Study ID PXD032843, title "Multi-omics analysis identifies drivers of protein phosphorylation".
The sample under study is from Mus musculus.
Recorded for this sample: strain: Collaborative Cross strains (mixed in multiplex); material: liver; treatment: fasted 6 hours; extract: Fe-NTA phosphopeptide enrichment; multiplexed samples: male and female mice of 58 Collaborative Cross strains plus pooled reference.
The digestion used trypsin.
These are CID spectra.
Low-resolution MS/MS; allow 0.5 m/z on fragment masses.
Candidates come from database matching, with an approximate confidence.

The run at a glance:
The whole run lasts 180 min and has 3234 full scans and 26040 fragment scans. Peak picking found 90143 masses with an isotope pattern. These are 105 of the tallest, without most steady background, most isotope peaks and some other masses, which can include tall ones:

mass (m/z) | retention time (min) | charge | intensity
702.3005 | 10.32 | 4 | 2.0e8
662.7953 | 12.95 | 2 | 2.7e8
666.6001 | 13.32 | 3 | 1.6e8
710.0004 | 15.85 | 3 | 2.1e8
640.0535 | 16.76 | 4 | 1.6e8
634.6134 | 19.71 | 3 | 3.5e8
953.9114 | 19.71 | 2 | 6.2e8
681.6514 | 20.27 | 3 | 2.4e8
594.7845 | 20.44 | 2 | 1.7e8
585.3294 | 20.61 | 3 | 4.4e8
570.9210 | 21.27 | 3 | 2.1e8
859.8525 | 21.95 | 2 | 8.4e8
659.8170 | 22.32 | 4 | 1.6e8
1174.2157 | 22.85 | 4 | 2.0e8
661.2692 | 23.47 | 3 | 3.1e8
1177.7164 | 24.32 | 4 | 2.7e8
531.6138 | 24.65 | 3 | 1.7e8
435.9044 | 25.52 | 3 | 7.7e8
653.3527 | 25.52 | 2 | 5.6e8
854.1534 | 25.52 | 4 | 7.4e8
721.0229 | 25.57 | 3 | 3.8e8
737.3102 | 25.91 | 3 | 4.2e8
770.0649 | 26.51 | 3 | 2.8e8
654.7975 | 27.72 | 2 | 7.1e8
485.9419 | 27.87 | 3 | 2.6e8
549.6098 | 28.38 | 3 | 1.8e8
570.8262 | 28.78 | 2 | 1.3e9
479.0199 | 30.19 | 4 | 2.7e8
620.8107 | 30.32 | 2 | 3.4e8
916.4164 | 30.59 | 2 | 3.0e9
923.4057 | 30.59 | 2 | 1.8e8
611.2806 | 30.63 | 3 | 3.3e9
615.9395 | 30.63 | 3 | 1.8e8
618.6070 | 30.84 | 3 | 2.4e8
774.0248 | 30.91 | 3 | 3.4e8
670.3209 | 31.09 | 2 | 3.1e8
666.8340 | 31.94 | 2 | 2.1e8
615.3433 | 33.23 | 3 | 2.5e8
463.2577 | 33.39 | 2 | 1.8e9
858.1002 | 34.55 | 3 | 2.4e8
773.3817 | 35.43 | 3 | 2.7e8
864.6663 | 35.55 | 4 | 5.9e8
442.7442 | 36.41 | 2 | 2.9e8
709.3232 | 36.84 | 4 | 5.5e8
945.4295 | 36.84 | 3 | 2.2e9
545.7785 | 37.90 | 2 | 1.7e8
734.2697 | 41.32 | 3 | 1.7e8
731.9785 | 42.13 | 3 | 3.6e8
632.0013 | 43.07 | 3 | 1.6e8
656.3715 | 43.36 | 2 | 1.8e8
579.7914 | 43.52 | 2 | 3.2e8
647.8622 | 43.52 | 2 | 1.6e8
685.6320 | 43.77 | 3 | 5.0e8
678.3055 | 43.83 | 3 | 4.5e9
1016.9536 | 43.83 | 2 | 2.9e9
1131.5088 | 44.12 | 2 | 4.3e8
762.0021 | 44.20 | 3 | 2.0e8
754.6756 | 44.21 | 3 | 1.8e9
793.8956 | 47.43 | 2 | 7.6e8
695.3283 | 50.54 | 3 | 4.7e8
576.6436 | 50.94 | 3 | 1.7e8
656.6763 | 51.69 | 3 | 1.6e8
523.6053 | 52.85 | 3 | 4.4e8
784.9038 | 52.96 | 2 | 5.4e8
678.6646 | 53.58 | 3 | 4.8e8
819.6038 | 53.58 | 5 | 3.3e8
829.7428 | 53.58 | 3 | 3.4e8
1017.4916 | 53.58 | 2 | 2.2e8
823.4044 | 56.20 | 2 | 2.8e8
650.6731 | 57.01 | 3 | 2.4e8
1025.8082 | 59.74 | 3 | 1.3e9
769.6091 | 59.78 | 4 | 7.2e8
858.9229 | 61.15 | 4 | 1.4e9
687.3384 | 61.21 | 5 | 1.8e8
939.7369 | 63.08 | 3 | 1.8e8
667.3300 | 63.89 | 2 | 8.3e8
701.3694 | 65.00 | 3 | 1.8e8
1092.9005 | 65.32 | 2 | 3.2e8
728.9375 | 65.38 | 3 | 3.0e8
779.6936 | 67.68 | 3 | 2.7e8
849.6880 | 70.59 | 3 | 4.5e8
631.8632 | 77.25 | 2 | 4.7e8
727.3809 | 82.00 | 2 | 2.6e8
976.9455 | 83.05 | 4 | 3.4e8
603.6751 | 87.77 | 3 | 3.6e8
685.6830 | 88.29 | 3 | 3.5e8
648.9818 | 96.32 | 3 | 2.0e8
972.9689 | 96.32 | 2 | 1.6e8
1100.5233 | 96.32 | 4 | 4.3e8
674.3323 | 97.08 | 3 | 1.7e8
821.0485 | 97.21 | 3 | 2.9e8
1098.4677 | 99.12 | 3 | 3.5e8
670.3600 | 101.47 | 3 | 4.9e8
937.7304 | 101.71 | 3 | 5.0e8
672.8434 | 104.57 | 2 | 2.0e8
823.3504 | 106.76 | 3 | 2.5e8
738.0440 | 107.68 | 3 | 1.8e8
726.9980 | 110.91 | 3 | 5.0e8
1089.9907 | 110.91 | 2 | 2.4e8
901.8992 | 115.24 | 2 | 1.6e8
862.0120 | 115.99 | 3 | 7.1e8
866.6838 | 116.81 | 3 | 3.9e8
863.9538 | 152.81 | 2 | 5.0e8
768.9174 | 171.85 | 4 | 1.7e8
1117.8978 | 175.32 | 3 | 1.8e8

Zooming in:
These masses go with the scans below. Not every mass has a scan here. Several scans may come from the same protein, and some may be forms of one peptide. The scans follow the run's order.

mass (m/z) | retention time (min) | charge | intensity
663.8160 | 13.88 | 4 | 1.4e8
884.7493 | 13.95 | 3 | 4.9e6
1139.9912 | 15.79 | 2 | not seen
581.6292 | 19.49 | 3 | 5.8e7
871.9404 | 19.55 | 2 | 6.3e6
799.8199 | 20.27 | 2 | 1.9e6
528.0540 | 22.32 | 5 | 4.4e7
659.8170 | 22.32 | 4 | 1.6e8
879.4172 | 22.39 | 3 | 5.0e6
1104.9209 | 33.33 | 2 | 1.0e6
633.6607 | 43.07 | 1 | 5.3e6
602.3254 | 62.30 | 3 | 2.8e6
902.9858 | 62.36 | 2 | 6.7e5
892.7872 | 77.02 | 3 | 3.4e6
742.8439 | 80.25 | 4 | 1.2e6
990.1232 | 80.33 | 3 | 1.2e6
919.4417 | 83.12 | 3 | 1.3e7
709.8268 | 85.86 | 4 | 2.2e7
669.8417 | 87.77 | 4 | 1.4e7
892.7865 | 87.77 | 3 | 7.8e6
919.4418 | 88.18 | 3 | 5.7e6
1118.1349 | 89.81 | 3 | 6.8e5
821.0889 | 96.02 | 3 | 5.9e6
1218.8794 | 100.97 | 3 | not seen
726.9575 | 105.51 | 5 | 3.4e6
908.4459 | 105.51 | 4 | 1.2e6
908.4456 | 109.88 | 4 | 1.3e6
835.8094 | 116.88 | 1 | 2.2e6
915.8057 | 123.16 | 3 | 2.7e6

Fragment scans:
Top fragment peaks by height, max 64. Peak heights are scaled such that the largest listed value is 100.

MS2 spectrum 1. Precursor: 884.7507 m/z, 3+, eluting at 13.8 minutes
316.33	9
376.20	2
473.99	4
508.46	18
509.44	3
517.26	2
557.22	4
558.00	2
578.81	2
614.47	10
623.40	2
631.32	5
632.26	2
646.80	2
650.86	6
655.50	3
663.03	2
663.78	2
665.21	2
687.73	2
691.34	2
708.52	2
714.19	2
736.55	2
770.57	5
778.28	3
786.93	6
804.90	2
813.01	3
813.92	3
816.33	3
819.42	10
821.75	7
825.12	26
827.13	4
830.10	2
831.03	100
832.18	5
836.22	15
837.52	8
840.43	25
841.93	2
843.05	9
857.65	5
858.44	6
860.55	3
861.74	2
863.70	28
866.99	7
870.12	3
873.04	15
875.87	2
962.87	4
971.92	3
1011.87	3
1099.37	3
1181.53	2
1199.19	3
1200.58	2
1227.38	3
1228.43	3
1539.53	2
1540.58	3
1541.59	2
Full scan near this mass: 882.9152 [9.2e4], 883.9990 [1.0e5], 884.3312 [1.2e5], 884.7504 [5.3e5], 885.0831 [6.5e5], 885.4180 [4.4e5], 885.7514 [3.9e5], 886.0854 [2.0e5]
Peptide: [TMT6plex]-VM[Oxidation]HTQC[Carbamidomethyl]HSTPDS[Phospho]AEDVRK[TMT6plex] (60%); alternatively [TMT6plex]-VM[Oxidation]HTQC[Carbamidomethyl]HST[Phospho]PDSAEDVRK[TMT6plex] (25%); alternatively [TMT6plex]-VM[Oxidation]HTQC[Carbamidomethyl]HS[Phospho]TPDSAEDVRK[TMT6plex] (10%)
From: Alpha-2-HS-glycoprotein (Ahsg, P29699)
Matched peaks (first sequence): 376.20: y1+ +K[TMT6plex]; 631.32: y3+ +VR; 316.33: y3++; 473.99: y6++ +AED; 1228.43: y8+ +DS[Phospho]; 1539.53: b11+; 770.57: b11++; 858.44: y5-NH3+; 708.52: y11-H3PO4++; 840.43: b13-H3PO4++; 962.87: b15-H3PO4++; 632.26: y3+ M+1

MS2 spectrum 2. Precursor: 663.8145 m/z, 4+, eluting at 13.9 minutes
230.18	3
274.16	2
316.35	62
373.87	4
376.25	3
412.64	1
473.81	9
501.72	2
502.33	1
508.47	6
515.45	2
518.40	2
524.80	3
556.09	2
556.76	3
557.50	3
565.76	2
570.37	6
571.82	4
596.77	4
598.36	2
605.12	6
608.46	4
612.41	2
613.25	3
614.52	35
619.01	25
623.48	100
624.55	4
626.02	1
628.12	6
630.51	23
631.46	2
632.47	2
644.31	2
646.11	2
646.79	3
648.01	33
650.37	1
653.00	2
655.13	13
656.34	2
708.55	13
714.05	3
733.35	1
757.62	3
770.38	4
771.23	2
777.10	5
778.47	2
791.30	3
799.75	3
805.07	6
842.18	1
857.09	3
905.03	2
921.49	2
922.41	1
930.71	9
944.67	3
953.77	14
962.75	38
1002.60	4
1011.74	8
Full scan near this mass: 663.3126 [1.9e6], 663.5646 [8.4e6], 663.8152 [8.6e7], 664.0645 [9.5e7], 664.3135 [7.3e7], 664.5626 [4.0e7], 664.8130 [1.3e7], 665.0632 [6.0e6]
Peptide: [TMT6plex]-VM[Oxidation]HTQC[Carbamidomethyl]HSTPDS[Phospho]AEDVRK[TMT6plex] (75%); alternatively [TMT6plex]-VM[Oxidation]HTQC[Carbamidomethyl]HST[Phospho]PDSAEDVRK[TMT6plex] (15%); alternatively [TMT6plex]-VM[Oxidation]HTQC[Carbamidomethyl]HS[Phospho]TPDSAEDVRK[TMT6plex] (5%)
From: Alpha-2-HS-glycoprotein (Ahsg, P29699)
Matched peaks (first sequence): 376.25: y1+ +K[TMT6plex]; 316.35: y3++ +VR; 473.81: y6++ +AED; 714.05: y10++; 757.62: y11++ +S; 613.25: b3+ +[TMT6plex]-VM[Oxidation]H; 770.38: b11++; 953.77: b14++ +S[Phospho]AE; 565.76: y8-H3PO4++; 708.55: y11-H3PO4++; 777.10: y12-H3PO4++; 857.09: y13-H3PO4++; 648.01: y15-H3PO4+++; 805.07: b12-H3PO4++; 905.03: b14-H3PO4++; 630.51: b14-H2O+++; 962.75: b15-H3PO4++; 655.13: b9-H2O++ or y9-NH3++; 1011.74: b15++ or y15-H2O++

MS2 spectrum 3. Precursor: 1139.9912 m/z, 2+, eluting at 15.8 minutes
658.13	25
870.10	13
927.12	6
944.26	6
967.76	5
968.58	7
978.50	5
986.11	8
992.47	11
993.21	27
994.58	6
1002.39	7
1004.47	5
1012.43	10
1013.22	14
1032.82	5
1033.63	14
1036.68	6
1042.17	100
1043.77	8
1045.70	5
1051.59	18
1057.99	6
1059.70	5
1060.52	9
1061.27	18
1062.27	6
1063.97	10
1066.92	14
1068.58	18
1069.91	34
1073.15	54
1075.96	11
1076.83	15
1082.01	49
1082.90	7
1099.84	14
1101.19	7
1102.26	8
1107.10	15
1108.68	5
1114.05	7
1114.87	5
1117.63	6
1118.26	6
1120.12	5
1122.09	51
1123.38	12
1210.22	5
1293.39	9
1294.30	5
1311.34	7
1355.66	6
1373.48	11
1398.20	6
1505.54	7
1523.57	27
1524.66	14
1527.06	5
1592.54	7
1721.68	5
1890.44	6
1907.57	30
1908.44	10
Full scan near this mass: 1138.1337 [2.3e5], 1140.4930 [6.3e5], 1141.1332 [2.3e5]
Peptide: [TMT6plex]-VMHTQC[Carbamidomethyl]HSTPDS[Phospho]AEDVR (98%)
From: Alpha-2-HS-glycoprotein (Ahsg, P29699)
Matched peaks: 1293.39: y11+; 1123.38: b7+; 1311.34: b9+ +ST; 1523.57: b11+ +PD; 658.13: y6-H3PO4+; 870.10: y8-H3PO4+; 1355.66: y12-H3PO4+; 1721.68: y15-H3PO4+; 1505.54: b11-H2O+; 1592.54: b12-H3PO4+; 1907.57: b15-H3PO4+; 1294.30: y11+ M+1; 1524.66: b11+ M+1; 1908.44: b15-H3PO4+ M+1

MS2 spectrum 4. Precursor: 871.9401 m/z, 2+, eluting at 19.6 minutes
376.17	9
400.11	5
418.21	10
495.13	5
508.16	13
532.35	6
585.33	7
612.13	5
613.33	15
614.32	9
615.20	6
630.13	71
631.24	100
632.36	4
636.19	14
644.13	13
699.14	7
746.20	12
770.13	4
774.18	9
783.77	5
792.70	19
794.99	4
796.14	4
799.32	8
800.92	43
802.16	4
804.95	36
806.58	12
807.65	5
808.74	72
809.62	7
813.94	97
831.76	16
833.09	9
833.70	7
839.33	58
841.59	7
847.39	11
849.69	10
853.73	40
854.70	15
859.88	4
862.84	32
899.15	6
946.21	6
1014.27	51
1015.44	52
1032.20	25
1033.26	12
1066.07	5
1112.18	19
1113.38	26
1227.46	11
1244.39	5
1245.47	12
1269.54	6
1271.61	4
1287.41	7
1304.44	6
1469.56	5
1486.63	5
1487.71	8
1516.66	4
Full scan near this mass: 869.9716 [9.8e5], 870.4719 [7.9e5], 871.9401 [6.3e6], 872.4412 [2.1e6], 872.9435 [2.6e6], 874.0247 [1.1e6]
Peptide: [TMT6plex]-STPDS[Phospho]AEDVRK[TMT6plex] (98%)
From: Alpha-2-HS-glycoprotein (Ahsg, P29699)
Matched peaks: 376.17: y1+ +K[TMT6plex]; 532.35: y2+ +R; 631.24: y3+ +V; 746.20: y4+ +D; 418.21: b2+ +[TMT6plex]-ST; 630.13: b4+ +PD; 1112.18: b8+; 613.33: y3-H2O+; 1015.44: y7-H3PO4+; 508.16: y7-H3PO4++; 1227.46: y9-H3PO4+; 400.11: b2-H2O+; 612.13: b4-H2O+; 699.14: b5-H3PO4+; 770.13: b6-H3PO4+; 899.15: b7-H3PO4+; 1014.27: b8-H3PO4+; 1269.54: b10-H3PO4+; 1113.38: y7+ or b9-H3PO4+; 862.84: precursor-H2O++; 632.36: y3+ M+1

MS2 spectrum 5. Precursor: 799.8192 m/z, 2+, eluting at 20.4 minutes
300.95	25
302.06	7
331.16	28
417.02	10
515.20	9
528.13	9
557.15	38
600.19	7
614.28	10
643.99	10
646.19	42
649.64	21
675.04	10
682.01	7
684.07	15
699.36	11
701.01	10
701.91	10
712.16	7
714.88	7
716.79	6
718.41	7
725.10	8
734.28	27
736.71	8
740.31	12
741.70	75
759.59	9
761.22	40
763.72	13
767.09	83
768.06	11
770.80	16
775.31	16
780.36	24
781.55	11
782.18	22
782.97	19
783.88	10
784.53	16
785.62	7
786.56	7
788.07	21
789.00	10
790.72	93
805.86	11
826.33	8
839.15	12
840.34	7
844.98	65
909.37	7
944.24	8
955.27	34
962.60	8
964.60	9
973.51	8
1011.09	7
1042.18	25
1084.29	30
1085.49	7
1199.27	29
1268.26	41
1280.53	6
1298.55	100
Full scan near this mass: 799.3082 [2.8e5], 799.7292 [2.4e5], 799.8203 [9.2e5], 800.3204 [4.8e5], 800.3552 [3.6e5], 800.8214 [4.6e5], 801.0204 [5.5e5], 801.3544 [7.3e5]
Peptide: [TMT6plex]-TPEGPDEEDVS[Phospho]D (99%)
From: FYVE, RhoGEF and PH domain-containing protein 2 (Fgd2, Q8BY35)
Matched peaks: 300.95: y2+ +S[Phospho]D; 515.20: y4+ +DV; 643.99: y5+ +E; 1042.18: y9+; 1268.26: y11+ +PE; 331.16: b1+ +[TMT6plex]-T; 557.15: b3+ +PE; 614.28: b4+ +G; 826.33: b6+ +PD; 955.27: b7+ +E; 1084.29: b8+ +E; 1199.27: b9+ +D; 1298.55: b10+ +V; 417.02: y4-H3PO4+; 675.04: y6-H3PO4+; 944.24: y9-H3PO4+; 1280.53: b10-H2O+; 790.72: precursor-H2O++; 1085.49: b8+ M+1

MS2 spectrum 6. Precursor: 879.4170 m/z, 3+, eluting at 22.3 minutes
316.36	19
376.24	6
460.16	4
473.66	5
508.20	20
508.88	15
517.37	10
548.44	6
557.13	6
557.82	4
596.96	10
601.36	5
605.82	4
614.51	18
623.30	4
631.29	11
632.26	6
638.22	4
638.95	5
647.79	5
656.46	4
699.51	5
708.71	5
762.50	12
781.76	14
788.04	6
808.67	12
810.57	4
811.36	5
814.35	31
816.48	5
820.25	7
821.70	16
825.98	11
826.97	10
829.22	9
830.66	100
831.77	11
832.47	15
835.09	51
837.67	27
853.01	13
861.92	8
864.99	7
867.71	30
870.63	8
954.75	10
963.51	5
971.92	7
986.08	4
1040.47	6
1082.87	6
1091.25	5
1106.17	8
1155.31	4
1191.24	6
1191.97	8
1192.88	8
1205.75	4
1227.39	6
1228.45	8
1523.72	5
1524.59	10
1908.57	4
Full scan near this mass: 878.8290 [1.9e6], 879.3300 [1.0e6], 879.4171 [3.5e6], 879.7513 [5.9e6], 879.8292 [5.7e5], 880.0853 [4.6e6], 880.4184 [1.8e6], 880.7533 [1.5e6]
Peptide: [TMT6plex]-VMHTQC[Carbamidomethyl]HSTPDS[Phospho]AEDVRK[TMT6plex] (90%)
From: Alpha-2-HS-glycoprotein (Ahsg, P29699)
Matched peaks: 631.29: y3+ +VRK[TMT6plex]; 316.36: y3++; 473.66: y6++ +AED; 557.13: y7++ +S[Phospho]; 1228.45: y8+ +D; 460.16: b2+ +[TMT6plex]-VM; 596.96: b3+ +H; 986.08: b6+ +TQC[Carbamidomethyl]; 762.50: b11++; 508.20: y7-H3PO4++; 1227.39: y9-H3PO4+; 1106.17: b7-NH3+; 832.47: b13-H3PO4++; 954.75: b15-H3PO4++; 614.51: y8++ or y9-H3PO4++; 825.98: y12++ or b5+; 632.26: y3+ M+1

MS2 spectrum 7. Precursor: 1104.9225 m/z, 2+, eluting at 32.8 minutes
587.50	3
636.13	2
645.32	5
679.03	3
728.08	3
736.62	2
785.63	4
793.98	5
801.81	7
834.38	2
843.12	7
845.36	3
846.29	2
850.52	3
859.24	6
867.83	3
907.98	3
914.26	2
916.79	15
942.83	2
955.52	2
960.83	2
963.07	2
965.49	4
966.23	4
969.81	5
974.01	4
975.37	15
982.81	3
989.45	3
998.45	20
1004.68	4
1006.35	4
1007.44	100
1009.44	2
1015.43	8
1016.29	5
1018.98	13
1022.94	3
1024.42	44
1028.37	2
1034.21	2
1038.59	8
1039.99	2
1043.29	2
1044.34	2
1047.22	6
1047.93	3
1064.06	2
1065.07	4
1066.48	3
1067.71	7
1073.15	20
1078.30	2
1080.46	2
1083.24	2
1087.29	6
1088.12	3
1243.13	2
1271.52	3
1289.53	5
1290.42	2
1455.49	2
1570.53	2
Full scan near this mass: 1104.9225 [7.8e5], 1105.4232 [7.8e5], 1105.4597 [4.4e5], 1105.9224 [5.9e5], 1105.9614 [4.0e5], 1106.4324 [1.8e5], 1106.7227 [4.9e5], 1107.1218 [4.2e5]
Peptide: not identified

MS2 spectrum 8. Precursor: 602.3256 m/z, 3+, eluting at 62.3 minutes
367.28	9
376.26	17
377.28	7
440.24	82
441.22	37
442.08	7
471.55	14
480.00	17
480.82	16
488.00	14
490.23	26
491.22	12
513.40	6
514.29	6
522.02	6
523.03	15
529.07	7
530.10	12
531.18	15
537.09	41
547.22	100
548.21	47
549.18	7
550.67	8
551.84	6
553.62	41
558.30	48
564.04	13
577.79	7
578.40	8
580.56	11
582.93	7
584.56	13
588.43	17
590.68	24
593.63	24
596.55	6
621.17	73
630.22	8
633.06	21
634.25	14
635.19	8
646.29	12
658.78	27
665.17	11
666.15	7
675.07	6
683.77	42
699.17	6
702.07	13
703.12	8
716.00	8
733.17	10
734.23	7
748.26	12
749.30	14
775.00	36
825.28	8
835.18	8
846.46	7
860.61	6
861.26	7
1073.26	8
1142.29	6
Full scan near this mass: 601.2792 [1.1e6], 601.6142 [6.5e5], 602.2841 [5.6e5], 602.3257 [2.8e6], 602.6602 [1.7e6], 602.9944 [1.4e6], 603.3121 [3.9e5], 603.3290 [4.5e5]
Peptide: [TMT6plex]-PIPQT[Phospho]PESVGNK[TMT6plex] (98%)
From: Nuclear pore complex protein Nup98-Nup96 (Nup98, Q6PFD9)
Matched peaks: 376.26: y1+ +K[TMT6plex]; 490.23: y2+ +N; 547.22: y3+ +G; 646.29: y4+ +V; 367.28: y5++ +S; 683.77: y10++; 440.24: b2+ +[TMT6plex]-PI; 846.46: b5+ +PQT[Phospho]; 658.78: b10++; 488.00: b7-H3PO4++; 531.18: b8-H3PO4++; 580.56: b8++ or b9-H3PO4++; 548.21: y3+ M+1

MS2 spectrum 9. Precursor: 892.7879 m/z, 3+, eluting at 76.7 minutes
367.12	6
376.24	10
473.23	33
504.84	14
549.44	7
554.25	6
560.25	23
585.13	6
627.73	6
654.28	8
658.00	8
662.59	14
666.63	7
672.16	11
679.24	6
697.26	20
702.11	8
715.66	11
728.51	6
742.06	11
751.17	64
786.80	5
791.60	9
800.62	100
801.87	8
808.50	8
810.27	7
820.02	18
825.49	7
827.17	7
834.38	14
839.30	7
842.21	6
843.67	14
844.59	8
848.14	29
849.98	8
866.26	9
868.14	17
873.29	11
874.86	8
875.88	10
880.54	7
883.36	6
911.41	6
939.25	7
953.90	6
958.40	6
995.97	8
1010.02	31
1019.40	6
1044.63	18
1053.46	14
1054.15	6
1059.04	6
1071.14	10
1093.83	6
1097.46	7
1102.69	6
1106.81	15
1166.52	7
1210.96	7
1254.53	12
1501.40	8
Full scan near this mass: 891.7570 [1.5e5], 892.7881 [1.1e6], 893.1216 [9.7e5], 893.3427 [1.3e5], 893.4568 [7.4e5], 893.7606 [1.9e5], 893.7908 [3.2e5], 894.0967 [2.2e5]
Peptide: [TMT6plex]-HAFSPVASVESAS[Phospho]GETLHSPK[TMT6plex] (55%); alternatively [TMT6plex]-HAFSPVASVES[Phospho]ASGETLHSPK[TMT6plex] (20%); alternatively [TMT6plex]-HAFSPVAS[Phospho]VESASGETLHSPK[TMT6plex] (15%); alternatively [TMT6plex]-HAFS[Phospho]PVASVESASGETLHSPK[TMT6plex] (5%)
From: Alpha-2-HS-glycoprotein (Ahsg, P29699)
Matched peaks (first sequence): 376.24: y1+ +K[TMT6plex]; 473.23: y2+ +P; 560.25: y3+ +S; 697.26: y4+ +H; 911.41: y6+ +TL; 1097.46: y8+ +GE; 367.12: b1+ +[TMT6plex]-H; 585.13: b3+ +AF; 672.16: b4+ +S; 1254.53: b10+; 627.73: b10++; 883.36: b15++; 1059.04: b18++ +TLH; 679.24: y4-H2O+; 1166.52: y9-H3PO4+; 953.90: y17-H3PO4++; 1071.14: y19-H3PO4++; 654.28: b4-H2O+; 751.17: b5-H2O+; 504.84: b8-H2O++; 834.38: b15-H3PO4++; 1010.02: b18-H3PO4++; 1053.46: b19-H3PO4++

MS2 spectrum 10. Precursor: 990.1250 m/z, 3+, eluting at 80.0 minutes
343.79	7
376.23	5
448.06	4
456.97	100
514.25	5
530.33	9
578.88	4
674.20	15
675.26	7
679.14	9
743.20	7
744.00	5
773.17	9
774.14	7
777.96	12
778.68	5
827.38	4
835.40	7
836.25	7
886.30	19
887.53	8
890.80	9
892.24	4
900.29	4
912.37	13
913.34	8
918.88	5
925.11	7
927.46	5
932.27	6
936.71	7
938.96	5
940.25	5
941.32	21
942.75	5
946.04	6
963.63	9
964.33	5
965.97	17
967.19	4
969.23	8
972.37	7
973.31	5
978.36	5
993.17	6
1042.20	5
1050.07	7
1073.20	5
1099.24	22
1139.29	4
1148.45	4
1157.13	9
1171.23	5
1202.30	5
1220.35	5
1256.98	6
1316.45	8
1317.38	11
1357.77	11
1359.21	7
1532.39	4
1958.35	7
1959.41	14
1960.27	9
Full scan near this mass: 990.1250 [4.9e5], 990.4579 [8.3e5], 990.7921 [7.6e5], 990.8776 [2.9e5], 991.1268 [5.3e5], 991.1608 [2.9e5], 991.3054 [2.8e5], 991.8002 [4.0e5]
Peptide: [TMT6plex]-EAEDVIWEDS[Phospho]EAEEDPERPGK[TMT6plex] (99%)
From: Ribonuclease H2 subunit A (Rnaseh2a, Q9CWY8)
Matched peaks: 376.23: y1+ +K[TMT6plex]; 530.33: y3+ +PG; 343.79: y4++ +R; 912.37: y6+ +PE; 456.97: y6++; 514.25: y7++ +D; 578.88: y8++ +E; 679.14: y10++ +AE; 743.20: y11++ +E; 674.20: b4+; 773.17: b5+ +V; 886.30: b6+ +I; 1316.45: b9+ +WED; 777.96: y12-H3PO4++; 835.40: y13-H3PO4++; 900.29: y14-H3PO4++; 1099.24: y17-H3PO4++; 1256.98: y20-H3PO4++; 675.26: b4+ M+1; 913.34: y6+ M+1

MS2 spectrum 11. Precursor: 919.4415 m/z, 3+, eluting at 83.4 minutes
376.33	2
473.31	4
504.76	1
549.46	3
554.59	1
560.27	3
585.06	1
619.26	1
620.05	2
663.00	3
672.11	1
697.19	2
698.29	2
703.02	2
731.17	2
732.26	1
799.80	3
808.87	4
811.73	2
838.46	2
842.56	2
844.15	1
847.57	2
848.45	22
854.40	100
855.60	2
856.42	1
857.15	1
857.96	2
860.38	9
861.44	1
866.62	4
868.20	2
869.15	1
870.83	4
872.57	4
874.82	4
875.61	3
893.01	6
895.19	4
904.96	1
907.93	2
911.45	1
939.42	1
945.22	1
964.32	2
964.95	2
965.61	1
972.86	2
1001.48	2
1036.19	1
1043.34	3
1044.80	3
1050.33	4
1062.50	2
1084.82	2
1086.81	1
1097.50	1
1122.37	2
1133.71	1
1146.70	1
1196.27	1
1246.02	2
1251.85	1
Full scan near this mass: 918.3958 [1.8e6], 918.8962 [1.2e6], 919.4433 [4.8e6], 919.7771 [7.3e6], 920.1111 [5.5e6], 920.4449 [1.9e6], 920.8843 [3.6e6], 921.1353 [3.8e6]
Peptide: [TMT6plex]-HAFSPVAS[Phospho]VESAS[Phospho]GETLHSPK[TMT6plex] (45%); alternatively [TMT6plex]-HAFS[Phospho]PVASVESAS[Phospho]GETLHSPK[TMT6plex] (20%); alternatively [TMT6plex]-HAFSPVAS[Phospho]VES[Phospho]ASGETLHSPK[TMT6plex] (15%); alternatively [TMT6plex]-HAFSPVASVES[Phospho]AS[Phospho]GETLHSPK[TMT6plex] (10%)
From: Alpha-2-HS-glycoprotein (Ahsg, P29699)
Matched peaks (first sequence): 473.31: y2+ +PK[TMT6plex]; 560.27: y3+ +S; 697.19: y4+ +H; 549.46: y8++; 860.38: y14-H3PO4++; 874.82: b15-H3PO4++; 1050.33: b18-H3PO4++

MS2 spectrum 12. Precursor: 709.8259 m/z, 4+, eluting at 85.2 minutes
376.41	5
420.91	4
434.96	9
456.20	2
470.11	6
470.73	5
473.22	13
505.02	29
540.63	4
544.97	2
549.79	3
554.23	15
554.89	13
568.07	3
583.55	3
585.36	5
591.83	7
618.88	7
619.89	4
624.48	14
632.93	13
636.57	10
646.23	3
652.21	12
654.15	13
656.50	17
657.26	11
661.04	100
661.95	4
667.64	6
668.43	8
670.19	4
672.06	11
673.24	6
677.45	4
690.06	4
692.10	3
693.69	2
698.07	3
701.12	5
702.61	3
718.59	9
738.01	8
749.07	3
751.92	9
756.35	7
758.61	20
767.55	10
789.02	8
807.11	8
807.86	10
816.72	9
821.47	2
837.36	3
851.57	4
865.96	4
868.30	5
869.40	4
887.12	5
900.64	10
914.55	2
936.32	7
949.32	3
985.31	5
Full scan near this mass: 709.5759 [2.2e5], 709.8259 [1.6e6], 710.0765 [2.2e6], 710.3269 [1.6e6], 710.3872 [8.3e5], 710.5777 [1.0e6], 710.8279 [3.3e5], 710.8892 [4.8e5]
Peptide: [TMT6plex]-HAFSPVAS[Phospho]VESAS[Phospho]GETLHS[Phospho]PK[TMT6plex] (40%); alternatively [TMT6plex]-HAFSPVAS[Phospho]VESASGET[Phospho]LHS[Phospho]PK[TMT6plex] (20%); alternatively [TMT6plex]-HAFSPVAS[Phospho]VES[Phospho]ASGETLHS[Phospho]PK[TMT6plex] (15%); alternatively [TMT6plex]-HAFSPVAS[Phospho]VES[Phospho]AS[Phospho]GETLHSPK[TMT6plex] (10%)
From: Alpha-2-HS-glycoprotein (Ahsg, P29699)
Matched peaks (first sequence): 376.41: y1+ +K[TMT6plex]; 473.22: y2+ +P; 751.92: y11++; 865.96: y13++ +VE; 585.36: b3+ +[TMT6plex]-HAF; 434.96: b6++ +SPV; 767.55: y12-H3PO4++; 900.64: y14-H3PO4++; 505.02: b8-H3PO4++; 618.88: b10-H3PO4++; 698.07: b12-H3PO4++; 554.23: b9-H3PO4++ or b8++; 816.72: y12++ or y13-H3PO4++

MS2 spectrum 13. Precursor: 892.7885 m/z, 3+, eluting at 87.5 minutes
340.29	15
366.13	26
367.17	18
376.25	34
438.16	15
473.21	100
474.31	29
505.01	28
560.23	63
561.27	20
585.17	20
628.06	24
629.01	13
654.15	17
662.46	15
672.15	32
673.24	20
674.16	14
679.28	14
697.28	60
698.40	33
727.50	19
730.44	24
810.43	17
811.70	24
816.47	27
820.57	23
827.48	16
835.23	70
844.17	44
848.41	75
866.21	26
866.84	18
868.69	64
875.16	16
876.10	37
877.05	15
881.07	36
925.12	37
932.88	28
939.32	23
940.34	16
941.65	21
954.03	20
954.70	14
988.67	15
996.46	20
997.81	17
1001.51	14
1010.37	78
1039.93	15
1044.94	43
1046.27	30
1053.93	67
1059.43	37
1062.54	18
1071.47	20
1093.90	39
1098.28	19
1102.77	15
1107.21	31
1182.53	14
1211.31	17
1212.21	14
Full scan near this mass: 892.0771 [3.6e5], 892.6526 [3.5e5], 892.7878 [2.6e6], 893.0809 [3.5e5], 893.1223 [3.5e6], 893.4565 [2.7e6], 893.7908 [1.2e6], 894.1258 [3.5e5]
Peptide: [TMT6plex]-HAFSPVASVESASGET[Phospho]LHSPK[TMT6plex] (40%); alternatively [TMT6plex]-HAFSPVASVESAS[Phospho]GETLHSPK[TMT6plex] (25%); alternatively [TMT6plex]-HAFSPVAS[Phospho]VESASGETLHSPK[TMT6plex] (15%); alternatively [TMT6plex]-HAFSPVASVES[Phospho]ASGETLHSPK[TMT6plex] (10%)
From: Alpha-2-HS-glycoprotein (Ahsg, P29699)
Matched peaks (first sequence): 376.25: y1+ +K[TMT6plex]; 473.21: y2+ +P; 560.23: y3+ +S; 697.28: y4+ +H; 810.43: y5+ +L; 954.70: y16++; 1046.27: y18++ +SP; 438.16: b2+ +[TMT6plex]-HA; 585.17: b3+ +F; 672.15: b4+ +S; 939.32: b7+ +PVA; 628.06: b10++ +SVE; 1059.43: b18++; 1102.77: b19++ +S; 679.28: y4-H2O+; 727.50: y12-H3PO4++; 820.57: y14-H3PO4++; 941.65: b17-H3PO4++; 1010.37: b18-H3PO4++; 1053.93: b19-H3PO4++; 474.31: y2+ M+1; 561.27: y3+ M+1; 698.40: y4+ M+1; 940.34: b7+ M+1

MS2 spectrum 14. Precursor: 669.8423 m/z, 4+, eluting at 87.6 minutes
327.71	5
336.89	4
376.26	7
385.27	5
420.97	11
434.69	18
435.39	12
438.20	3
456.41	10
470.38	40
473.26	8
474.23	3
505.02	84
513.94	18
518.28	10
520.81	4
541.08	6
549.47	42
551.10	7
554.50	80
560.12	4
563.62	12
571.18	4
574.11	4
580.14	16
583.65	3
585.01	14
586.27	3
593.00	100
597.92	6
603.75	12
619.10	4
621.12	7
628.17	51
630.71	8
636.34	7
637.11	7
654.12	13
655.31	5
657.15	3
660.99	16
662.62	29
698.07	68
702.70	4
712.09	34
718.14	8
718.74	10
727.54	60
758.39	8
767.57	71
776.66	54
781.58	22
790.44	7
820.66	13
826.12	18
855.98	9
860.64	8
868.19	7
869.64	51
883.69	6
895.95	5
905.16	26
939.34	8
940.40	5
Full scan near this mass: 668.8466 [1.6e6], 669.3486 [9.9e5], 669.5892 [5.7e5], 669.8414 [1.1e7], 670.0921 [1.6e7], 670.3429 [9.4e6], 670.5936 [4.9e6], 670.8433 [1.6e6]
Peptide: [TMT6plex]-HAFSPVASVES[Phospho]ASGETLHSPK[TMT6plex] (45%); alternatively [TMT6plex]-HAFSPVASVESAS[Phospho]GETLHSPK[TMT6plex] (35%); alternatively [TMT6plex]-HAFSPVASVESASGETLHS[Phospho]PK[TMT6plex] (10%); alternatively [TMT6plex]-HAFSPVAS[Phospho]VESASGETLHSPK[TMT6plex] (5%)
From: Alpha-2-HS-glycoprotein (Ahsg, P29699)
Matched peaks (first sequence): 376.26: y1+ +K[TMT6plex]; 473.26: y2+ +P; 549.47: y8++; 593.00: y9++ +S; 712.09: y11++ +S[Phospho]A; 776.66: y12++ +E; 826.12: y13++ +V; 869.64: y14++ +S; 580.14: y14+++; 905.16: y15++ +A; 603.75: y15+++; 438.20: b2+ +[TMT6plex]-HA; 434.69: b6++; 939.34: b7+ +A; 470.38: b7++; 513.94: b8++ +S; 563.62: b9++ +V; 790.44: b13++; 727.54: y12-H3PO4++; 820.66: y14-H3PO4++; 860.64: y14-H2O++; 855.98: y15-H3PO4++; 662.62: b11-H3PO4++; 781.58: b13-H2O++; 456.41: y6++ or y2-NH3+; 518.28: y12+++ or y13-H3PO4+++; 628.17: b10++ or y10++; 698.07: b12-H3PO4++ or y18+++; 474.23: y2+ M+1; 940.40: b7+ M+1

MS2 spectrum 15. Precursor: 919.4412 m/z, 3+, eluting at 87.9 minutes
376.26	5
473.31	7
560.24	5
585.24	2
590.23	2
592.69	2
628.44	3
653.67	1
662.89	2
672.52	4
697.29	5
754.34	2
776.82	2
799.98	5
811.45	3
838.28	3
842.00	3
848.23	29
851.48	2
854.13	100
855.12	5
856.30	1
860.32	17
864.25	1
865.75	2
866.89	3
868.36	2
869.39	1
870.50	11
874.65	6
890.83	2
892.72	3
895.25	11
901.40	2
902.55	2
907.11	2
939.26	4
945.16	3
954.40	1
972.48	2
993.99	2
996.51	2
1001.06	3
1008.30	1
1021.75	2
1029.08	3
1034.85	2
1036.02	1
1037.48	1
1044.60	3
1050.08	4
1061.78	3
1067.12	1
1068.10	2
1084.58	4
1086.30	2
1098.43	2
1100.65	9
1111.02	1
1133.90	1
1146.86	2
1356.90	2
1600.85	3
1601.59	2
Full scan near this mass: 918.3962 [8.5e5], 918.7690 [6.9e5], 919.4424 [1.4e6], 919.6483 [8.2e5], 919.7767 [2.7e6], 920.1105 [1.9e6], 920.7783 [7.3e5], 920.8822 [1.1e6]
Peptide: [TMT6plex]-HAFSPVAS[Phospho]VES[Phospho]ASGETLHSPK[TMT6plex] (65%); alternatively [TMT6plex]-HAFS[Phospho]PVASVES[Phospho]ASGETLHSPK[TMT6plex] (10%); alternatively [TMT6plex]-HAFSPVAS[Phospho]VESAS[Phospho]GETLHSPK[TMT6plex] (10%)
From: Alpha-2-HS-glycoprotein (Ahsg, P29699)
Matched peaks (first sequence): 376.26: y1+ +K[TMT6plex]; 473.31: y2+ +P; 560.24: y3+ +S; 697.29: y4+ +H; 592.69: y9++; 628.44: y10++ +A; 585.24: b3+ +[TMT6plex]-HAF; 672.52: b4+ +S; 868.36: b6+ +PV; 860.32: y14-H3PO4++; 993.99: y17-H3PO4++; 874.65: b15-H3PO4++; 1050.08: b18-H3PO4++; 869.39: b6+ M+1

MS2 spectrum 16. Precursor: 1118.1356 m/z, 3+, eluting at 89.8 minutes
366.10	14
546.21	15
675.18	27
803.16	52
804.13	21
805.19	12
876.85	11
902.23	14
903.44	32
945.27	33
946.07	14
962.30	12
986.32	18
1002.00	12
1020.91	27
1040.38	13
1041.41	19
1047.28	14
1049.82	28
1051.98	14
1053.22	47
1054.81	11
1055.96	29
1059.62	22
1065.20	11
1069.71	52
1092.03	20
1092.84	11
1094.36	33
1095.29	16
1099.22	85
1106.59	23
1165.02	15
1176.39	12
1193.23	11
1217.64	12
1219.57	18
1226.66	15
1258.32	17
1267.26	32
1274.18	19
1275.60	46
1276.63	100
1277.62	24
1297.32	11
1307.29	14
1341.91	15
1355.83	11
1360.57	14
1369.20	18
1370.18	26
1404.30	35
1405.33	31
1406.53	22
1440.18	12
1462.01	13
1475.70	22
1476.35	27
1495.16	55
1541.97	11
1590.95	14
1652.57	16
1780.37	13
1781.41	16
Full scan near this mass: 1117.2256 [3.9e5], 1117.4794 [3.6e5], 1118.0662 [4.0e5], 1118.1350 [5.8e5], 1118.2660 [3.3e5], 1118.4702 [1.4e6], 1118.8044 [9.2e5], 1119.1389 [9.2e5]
Peptide: [TMT6plex]-EAEESAVC[Carbamidomethyl]AVEDMEC[Carbamidomethyl]S[Phospho]DTQVQEAAQTR (45%); alternatively [TMT6plex]-EAEESAVC[Carbamidomethyl]AVEDMEC[Carbamidomethyl]SDT[Phospho]QVQEAAQTR (35%); alternatively [TMT6plex]-EAEES[Phospho]AVC[Carbamidomethyl]AVEDMEC[Carbamidomethyl]SDTQVQEAAQTR (10%)
From: Serine/threonine-protein kinase VRK1 (Vrk1, Q80X41)
Matched peaks (first sequence): 546.21: y5+; 675.18: y6+ +E; 803.16: y7+ +Q; 902.23: y8+ +V; 1462.01: y25++; 945.27: b7+; 1176.39: b9+ +C[Carbamidomethyl]A; 1226.66: b20-H3PO4++; 1275.60: b20++ or b10+; 1404.30: b22++ or b11+; 804.13: y7+ M+1

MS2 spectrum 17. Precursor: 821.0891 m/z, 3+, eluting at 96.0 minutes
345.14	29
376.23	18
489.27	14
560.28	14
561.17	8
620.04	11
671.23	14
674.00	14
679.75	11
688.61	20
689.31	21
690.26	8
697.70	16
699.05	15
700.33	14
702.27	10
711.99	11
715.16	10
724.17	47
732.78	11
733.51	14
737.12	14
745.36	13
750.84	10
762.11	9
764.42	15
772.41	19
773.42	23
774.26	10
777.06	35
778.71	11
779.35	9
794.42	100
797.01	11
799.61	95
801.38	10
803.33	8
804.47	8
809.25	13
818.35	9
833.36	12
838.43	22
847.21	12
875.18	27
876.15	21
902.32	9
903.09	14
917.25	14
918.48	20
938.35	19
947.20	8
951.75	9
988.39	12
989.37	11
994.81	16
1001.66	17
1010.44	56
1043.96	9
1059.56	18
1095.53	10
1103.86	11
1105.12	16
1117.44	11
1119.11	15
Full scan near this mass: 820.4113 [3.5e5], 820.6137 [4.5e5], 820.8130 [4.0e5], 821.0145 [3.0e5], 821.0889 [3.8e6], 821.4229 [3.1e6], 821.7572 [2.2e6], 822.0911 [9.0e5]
Peptide: [TMT6plex]-DERSPQNLS[Phospho]HAVEEALK[TMT6plex] (50%); alternatively [TMT6plex]-DERS[Phospho]PQNLSHAVEEALK[TMT6plex] (45%)
From: Symplekin (Sympk, Q80X82)
Matched peaks (first sequence): 376.23: y1+ +K[TMT6plex]; 489.27: y2+ +L; 560.28: y3+ +A; 689.31: y4+ +E; 818.35: y5+ +E; 988.39: y7+ +AV; 345.14: b1+ +[TMT6plex]-D; 801.38: y5-NH3+; 1010.44: y16-H3PO4++; 620.04: b9-H3PO4++; 724.17: b11-H3PO4++; 902.32: b14-H3PO4++; 994.81: y15++ or b16-H3PO4++; 690.26: y4+ M+1

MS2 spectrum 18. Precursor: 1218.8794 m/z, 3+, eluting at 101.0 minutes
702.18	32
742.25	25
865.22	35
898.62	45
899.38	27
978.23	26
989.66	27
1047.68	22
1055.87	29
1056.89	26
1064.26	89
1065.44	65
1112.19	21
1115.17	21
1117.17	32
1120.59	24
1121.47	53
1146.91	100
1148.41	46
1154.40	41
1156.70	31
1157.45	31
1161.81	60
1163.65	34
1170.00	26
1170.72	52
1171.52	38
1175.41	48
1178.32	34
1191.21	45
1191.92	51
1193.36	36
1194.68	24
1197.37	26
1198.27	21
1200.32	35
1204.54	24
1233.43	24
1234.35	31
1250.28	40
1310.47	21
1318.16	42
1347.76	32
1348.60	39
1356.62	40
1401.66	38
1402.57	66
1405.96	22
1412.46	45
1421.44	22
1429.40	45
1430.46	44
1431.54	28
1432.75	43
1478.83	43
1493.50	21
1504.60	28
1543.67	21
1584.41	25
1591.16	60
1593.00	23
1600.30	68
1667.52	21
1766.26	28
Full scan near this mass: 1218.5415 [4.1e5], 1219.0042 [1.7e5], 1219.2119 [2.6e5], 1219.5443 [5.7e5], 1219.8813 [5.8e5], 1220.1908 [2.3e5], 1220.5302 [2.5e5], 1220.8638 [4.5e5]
Peptide: [TMT6plex]-NLNNSNLFSPVNHDSEDLAS[Phospho]PSEYPENGER (65%); alternatively [TMT6plex]-NLNNSNLFSPVNHDSEDLASPS[Phospho]EYPENGER (25%)
From: Nuclear pore complex protein Nup98-Nup96 (Nup98, Q6PFD9)
Matched peaks (first sequence): 1233.43: b9+; 1543.67: b12+ +PVN; 898.62: b14++ +HD; 1064.26: b17++ +SED; 1120.59: b18++ +L; 1667.52: b28-H2O++

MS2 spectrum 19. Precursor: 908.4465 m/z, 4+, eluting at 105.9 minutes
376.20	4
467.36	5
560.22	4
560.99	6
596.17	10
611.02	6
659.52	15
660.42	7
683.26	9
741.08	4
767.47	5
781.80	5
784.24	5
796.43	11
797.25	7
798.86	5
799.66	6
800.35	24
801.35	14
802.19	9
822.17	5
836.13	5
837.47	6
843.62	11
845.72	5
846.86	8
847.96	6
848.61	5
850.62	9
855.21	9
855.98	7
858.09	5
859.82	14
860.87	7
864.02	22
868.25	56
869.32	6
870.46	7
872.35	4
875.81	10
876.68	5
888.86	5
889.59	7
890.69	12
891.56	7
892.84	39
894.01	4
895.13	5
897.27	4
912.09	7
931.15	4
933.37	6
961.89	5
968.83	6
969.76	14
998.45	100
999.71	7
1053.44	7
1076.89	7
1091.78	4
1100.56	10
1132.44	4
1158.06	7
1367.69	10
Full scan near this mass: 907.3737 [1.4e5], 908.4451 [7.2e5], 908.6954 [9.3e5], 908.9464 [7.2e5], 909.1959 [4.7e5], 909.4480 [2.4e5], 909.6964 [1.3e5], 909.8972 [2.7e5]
Peptide: [TMT6plex]-LGLAVIHGEAQC[Carbamidomethyl]TELDM[Oxidation]DDGRHS[Phospho]PPMVK[TMT6plex] (85%)
From: Phosphoribosyl pyrophosphate synthase-associated protein 1 (Prpsap1, Q9D0M1)
Matched peaks: 376.20: y1+ +K[TMT6plex]; 800.35: y5+; 659.52: y9++; 961.89: y14++; 1076.89: y16++ +TE; 683.26: b5+; 796.43: b6+ +I; 933.37: b7+ +H; 467.36: b7++; 596.17: b10++ +GEA; 855.21: b14++; 968.83: b16++ +LD; 798.86: y12-H3PO4++; 797.25: b6+ M+1; 801.35: y5+ M+1

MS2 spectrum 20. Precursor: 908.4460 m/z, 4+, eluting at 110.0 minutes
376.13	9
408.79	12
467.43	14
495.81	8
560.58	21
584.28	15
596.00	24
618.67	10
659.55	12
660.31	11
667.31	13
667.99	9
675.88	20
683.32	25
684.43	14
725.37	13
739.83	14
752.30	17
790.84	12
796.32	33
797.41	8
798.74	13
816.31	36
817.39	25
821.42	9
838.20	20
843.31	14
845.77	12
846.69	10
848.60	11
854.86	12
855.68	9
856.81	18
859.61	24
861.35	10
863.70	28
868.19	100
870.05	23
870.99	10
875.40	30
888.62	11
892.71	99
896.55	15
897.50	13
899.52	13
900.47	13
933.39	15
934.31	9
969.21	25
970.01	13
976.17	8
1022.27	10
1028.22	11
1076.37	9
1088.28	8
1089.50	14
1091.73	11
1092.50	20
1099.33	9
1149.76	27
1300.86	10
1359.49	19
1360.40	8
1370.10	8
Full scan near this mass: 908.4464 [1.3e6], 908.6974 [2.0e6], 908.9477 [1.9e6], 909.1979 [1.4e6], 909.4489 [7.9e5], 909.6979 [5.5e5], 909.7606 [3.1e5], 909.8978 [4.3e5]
The same precursor as scan 19, but 4 min later. A modification may sit on another residue here, which would move the fragments between the two sites. Shared peaks include scan 19's b5+, b6+, b7+, b7++, b10++, b14++ and y1+.
Peptide: [TMT6plex]-LGLAVIHGEAQC[Carbamidomethyl]TELDMDDGRHS[Phospho]PPM[Oxidation]VK[TMT6plex] (99%)
From: Phosphoribosyl pyrophosphate synthase-associated protein 1 (Prpsap1, Q9D0M1)
Matched peaks: 376.13: y1+ +K[TMT6plex]; 816.31: y5+; 408.79: y5++; 667.31: y9++; 584.28: b4+; 683.32: b5+ +V; 796.32: b6+ +I; 933.39: b7+ +H; 467.43: b7++; 495.81: b8++ +G; 596.00: b10++ +EA; 739.83: b12++ +QC[Carbamidomethyl]; 854.86: b14++ +TE; 675.88: y10-H3PO4++; 845.77: b14-H2O++; 684.43: b5+ M+1; 797.41: b6+ M+1; 934.31: b7+ M+1

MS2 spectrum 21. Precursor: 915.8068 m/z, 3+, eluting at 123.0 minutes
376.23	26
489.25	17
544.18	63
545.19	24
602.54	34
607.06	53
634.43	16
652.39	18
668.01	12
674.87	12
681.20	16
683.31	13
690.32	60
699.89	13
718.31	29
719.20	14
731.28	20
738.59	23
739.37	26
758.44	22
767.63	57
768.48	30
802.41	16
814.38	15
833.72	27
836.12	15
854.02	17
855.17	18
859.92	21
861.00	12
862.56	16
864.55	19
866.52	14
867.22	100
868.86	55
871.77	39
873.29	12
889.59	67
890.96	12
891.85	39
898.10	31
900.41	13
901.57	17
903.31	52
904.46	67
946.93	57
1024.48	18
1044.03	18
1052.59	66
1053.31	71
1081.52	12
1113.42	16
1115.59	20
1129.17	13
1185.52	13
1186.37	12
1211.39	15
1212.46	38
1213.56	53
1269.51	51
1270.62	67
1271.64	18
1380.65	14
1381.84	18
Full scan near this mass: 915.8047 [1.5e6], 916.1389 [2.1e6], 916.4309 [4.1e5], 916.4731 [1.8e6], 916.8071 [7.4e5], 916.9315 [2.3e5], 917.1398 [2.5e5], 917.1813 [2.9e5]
Peptide: [TMT6plex]-GSTS[Phospho]PDLLMHQGPPDTAEIIK[TMT6plex] (70%); alternatively [TMT6plex]-GS[Phospho]TSPDLLMHQGPPDTAEIIK[TMT6plex] (20%); alternatively [TMT6plex]-GST[Phospho]SPDLLMHQGPPDTAEIIK[TMT6plex] (10%)
From: Alpha-ketoglutarate dehydrogenase component 4 (Kgd4, Q9CQX8)
Matched peaks (first sequence): 376.23: y1+ +K[TMT6plex]; 489.25: y2+ +I; 602.54: y3+ +I; 731.28: y4+ +E; 802.41: y5+ +A; 903.31: y6+ +T; 1115.59: y8+ +PD; 1212.46: y9+ +P; 607.06: y9++; 1269.51: y10+ +G; 833.72: y13++ +MHQ; 946.93: y15++ +LL; 1052.59: y17++ +PD; 1211.39: b9+; 674.87: b10++ +H; 738.59: b11++ +Q; 864.55: b14++ +GPP; 1129.17: b19++; 1185.52: b20++ +I; 544.18: b4-H3PO4+; 1113.42: b9-H3PO4+; 718.31: b12-H3PO4++; 690.32: b11-H3PO4++ or y11-H2O++; 767.63: b12++ or y12++; 545.19: b4-H3PO4+ M+1

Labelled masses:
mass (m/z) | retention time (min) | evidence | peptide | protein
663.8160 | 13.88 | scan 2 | [TMT6plex]-VM[Oxidation]HTQC[Carbamidomethyl]HSTPDS[Phospho]AEDVRK[TMT6plex] (site uncertain) | Ahsg
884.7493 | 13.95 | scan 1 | [TMT6plex]-VM[Oxidation]HTQC[Carbamidomethyl]HSTPDS[Phospho]AEDVRK[TMT6plex] (site uncertain) | Ahsg
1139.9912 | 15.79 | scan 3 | [TMT6plex]-VMHTQC[Carbamidomethyl]HSTPDS[Phospho]AEDVR | Ahsg
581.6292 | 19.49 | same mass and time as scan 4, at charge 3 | [TMT6plex]-STPDS[Phospho]AEDVRK[TMT6plex] | Ahsg
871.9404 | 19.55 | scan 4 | [TMT6plex]-STPDS[Phospho]AEDVRK[TMT6plex] | Ahsg
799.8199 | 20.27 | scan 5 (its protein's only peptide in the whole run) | [TMT6plex]-TPEGPDEEDVS[Phospho]D | Fgd2 (rests on one peptide)
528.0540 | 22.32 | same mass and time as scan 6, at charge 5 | [TMT6plex]-VMHTQC[Carbamidomethyl]HSTPDS[Phospho]AEDVRK[TMT6plex] | Ahsg
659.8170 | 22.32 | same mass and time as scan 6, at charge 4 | [TMT6plex]-VMHTQC[Carbamidomethyl]HSTPDS[Phospho]AEDVRK[TMT6plex] | Ahsg
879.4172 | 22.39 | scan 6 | [TMT6plex]-VMHTQC[Carbamidomethyl]HSTPDS[Phospho]AEDVRK[TMT6plex] | Ahsg
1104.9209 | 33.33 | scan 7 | unknown | -
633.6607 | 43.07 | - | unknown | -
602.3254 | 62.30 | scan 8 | [TMT6plex]-PIPQT[Phospho]PESVGNK[TMT6plex] | Nup98
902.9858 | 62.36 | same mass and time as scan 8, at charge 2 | [TMT6plex]-PIPQT[Phospho]PESVGNK[TMT6plex] | Nup98
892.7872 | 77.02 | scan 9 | [TMT6plex]-HAFSPVASVESAS[Phospho]GETLHSPK[TMT6plex] (site uncertain) | Ahsg
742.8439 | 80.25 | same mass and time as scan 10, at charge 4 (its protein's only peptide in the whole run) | [TMT6plex]-EAEDVIWEDS[Phospho]EAEEDPERPGK[TMT6plex] | Rnaseh2a (rests on one peptide)
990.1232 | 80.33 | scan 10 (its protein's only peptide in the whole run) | [TMT6plex]-EAEDVIWEDS[Phospho]EAEEDPERPGK[TMT6plex] | Rnaseh2a (rests on one peptide)
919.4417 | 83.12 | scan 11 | [TMT6plex]-HAFSPVAS[Phospho]VESAS[Phospho]GETLHSPK[TMT6plex] (site uncertain) | Ahsg
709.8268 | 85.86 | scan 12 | [TMT6plex]-HAFSPVAS[Phospho]VESAS[Phospho]GETLHS[Phospho]PK[TMT6plex] (site uncertain) | Ahsg
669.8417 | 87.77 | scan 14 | [TMT6plex]-HAFSPVASVES[Phospho]ASGETLHSPK[TMT6plex] (site uncertain) | Ahsg
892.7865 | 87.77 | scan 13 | [TMT6plex]-HAFSPVASVESASGET[Phospho]LHSPK[TMT6plex] (site uncertain) | Ahsg
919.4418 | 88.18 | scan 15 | [TMT6plex]-HAFSPVAS[Phospho]VES[Phospho]ASGETLHSPK[TMT6plex] (site uncertain) | Ahsg
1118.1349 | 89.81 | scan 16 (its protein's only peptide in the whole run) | [TMT6plex]-EAEESAVC[Carbamidomethyl]AVEDMEC[Carbamidomethyl]S[Phospho]DTQVQEAAQTR (site uncertain) | Vrk1 (rests on one peptide)
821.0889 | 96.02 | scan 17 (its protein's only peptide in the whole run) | [TMT6plex]-DERSPQNLS[Phospho]HAVEEALK[TMT6plex] (site uncertain) | Sympk (rests on one peptide)
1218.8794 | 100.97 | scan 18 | [TMT6plex]-NLNNSNLFSPVNHDSEDLAS[Phospho]PSEYPENGER (site uncertain) | Nup98
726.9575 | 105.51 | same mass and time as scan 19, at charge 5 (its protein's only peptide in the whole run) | [TMT6plex]-LGLAVIHGEAQC[Carbamidomethyl]TELDM[Oxidation]DDGRHS[Phospho]PPMVK[TMT6plex] | Prpsap1 (rests on one peptide)
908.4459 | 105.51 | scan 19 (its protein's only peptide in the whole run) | [TMT6plex]-LGLAVIHGEAQC[Carbamidomethyl]TELDM[Oxidation]DDGRHS[Phospho]PPMVK[TMT6plex] | Prpsap1 (rests on one peptide)
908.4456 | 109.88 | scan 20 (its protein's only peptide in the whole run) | [TMT6plex]-LGLAVIHGEAQC[Carbamidomethyl]TELDMDDGRHS[Phospho]PPM[Oxidation]VK[TMT6plex] | Prpsap1 (rests on one peptide)
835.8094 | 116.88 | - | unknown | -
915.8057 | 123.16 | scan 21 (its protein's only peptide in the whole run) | [TMT6plex]-GSTS[Phospho]PDLLMHQGPPDTAEIIK[TMT6plex] (site uncertain) | Kgd4 (rests on one peptide)

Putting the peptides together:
- Scans 1, 2, 3, 4, 6, 9, 11, 12, 13, 14 and 15: 4 peptides of Alpha-2-HS-glycoprotein (Ahsg, P29699). These scans cover residues 127-144 and 302-322 of its 345 residues.
- Scans 8 and 18: 2 peptides of Nuclear pore complex protein Nup98-Nup96 (Nup98, Q6PFD9). These scans cover residues 604-633 and 666-677 of its 1816 residues.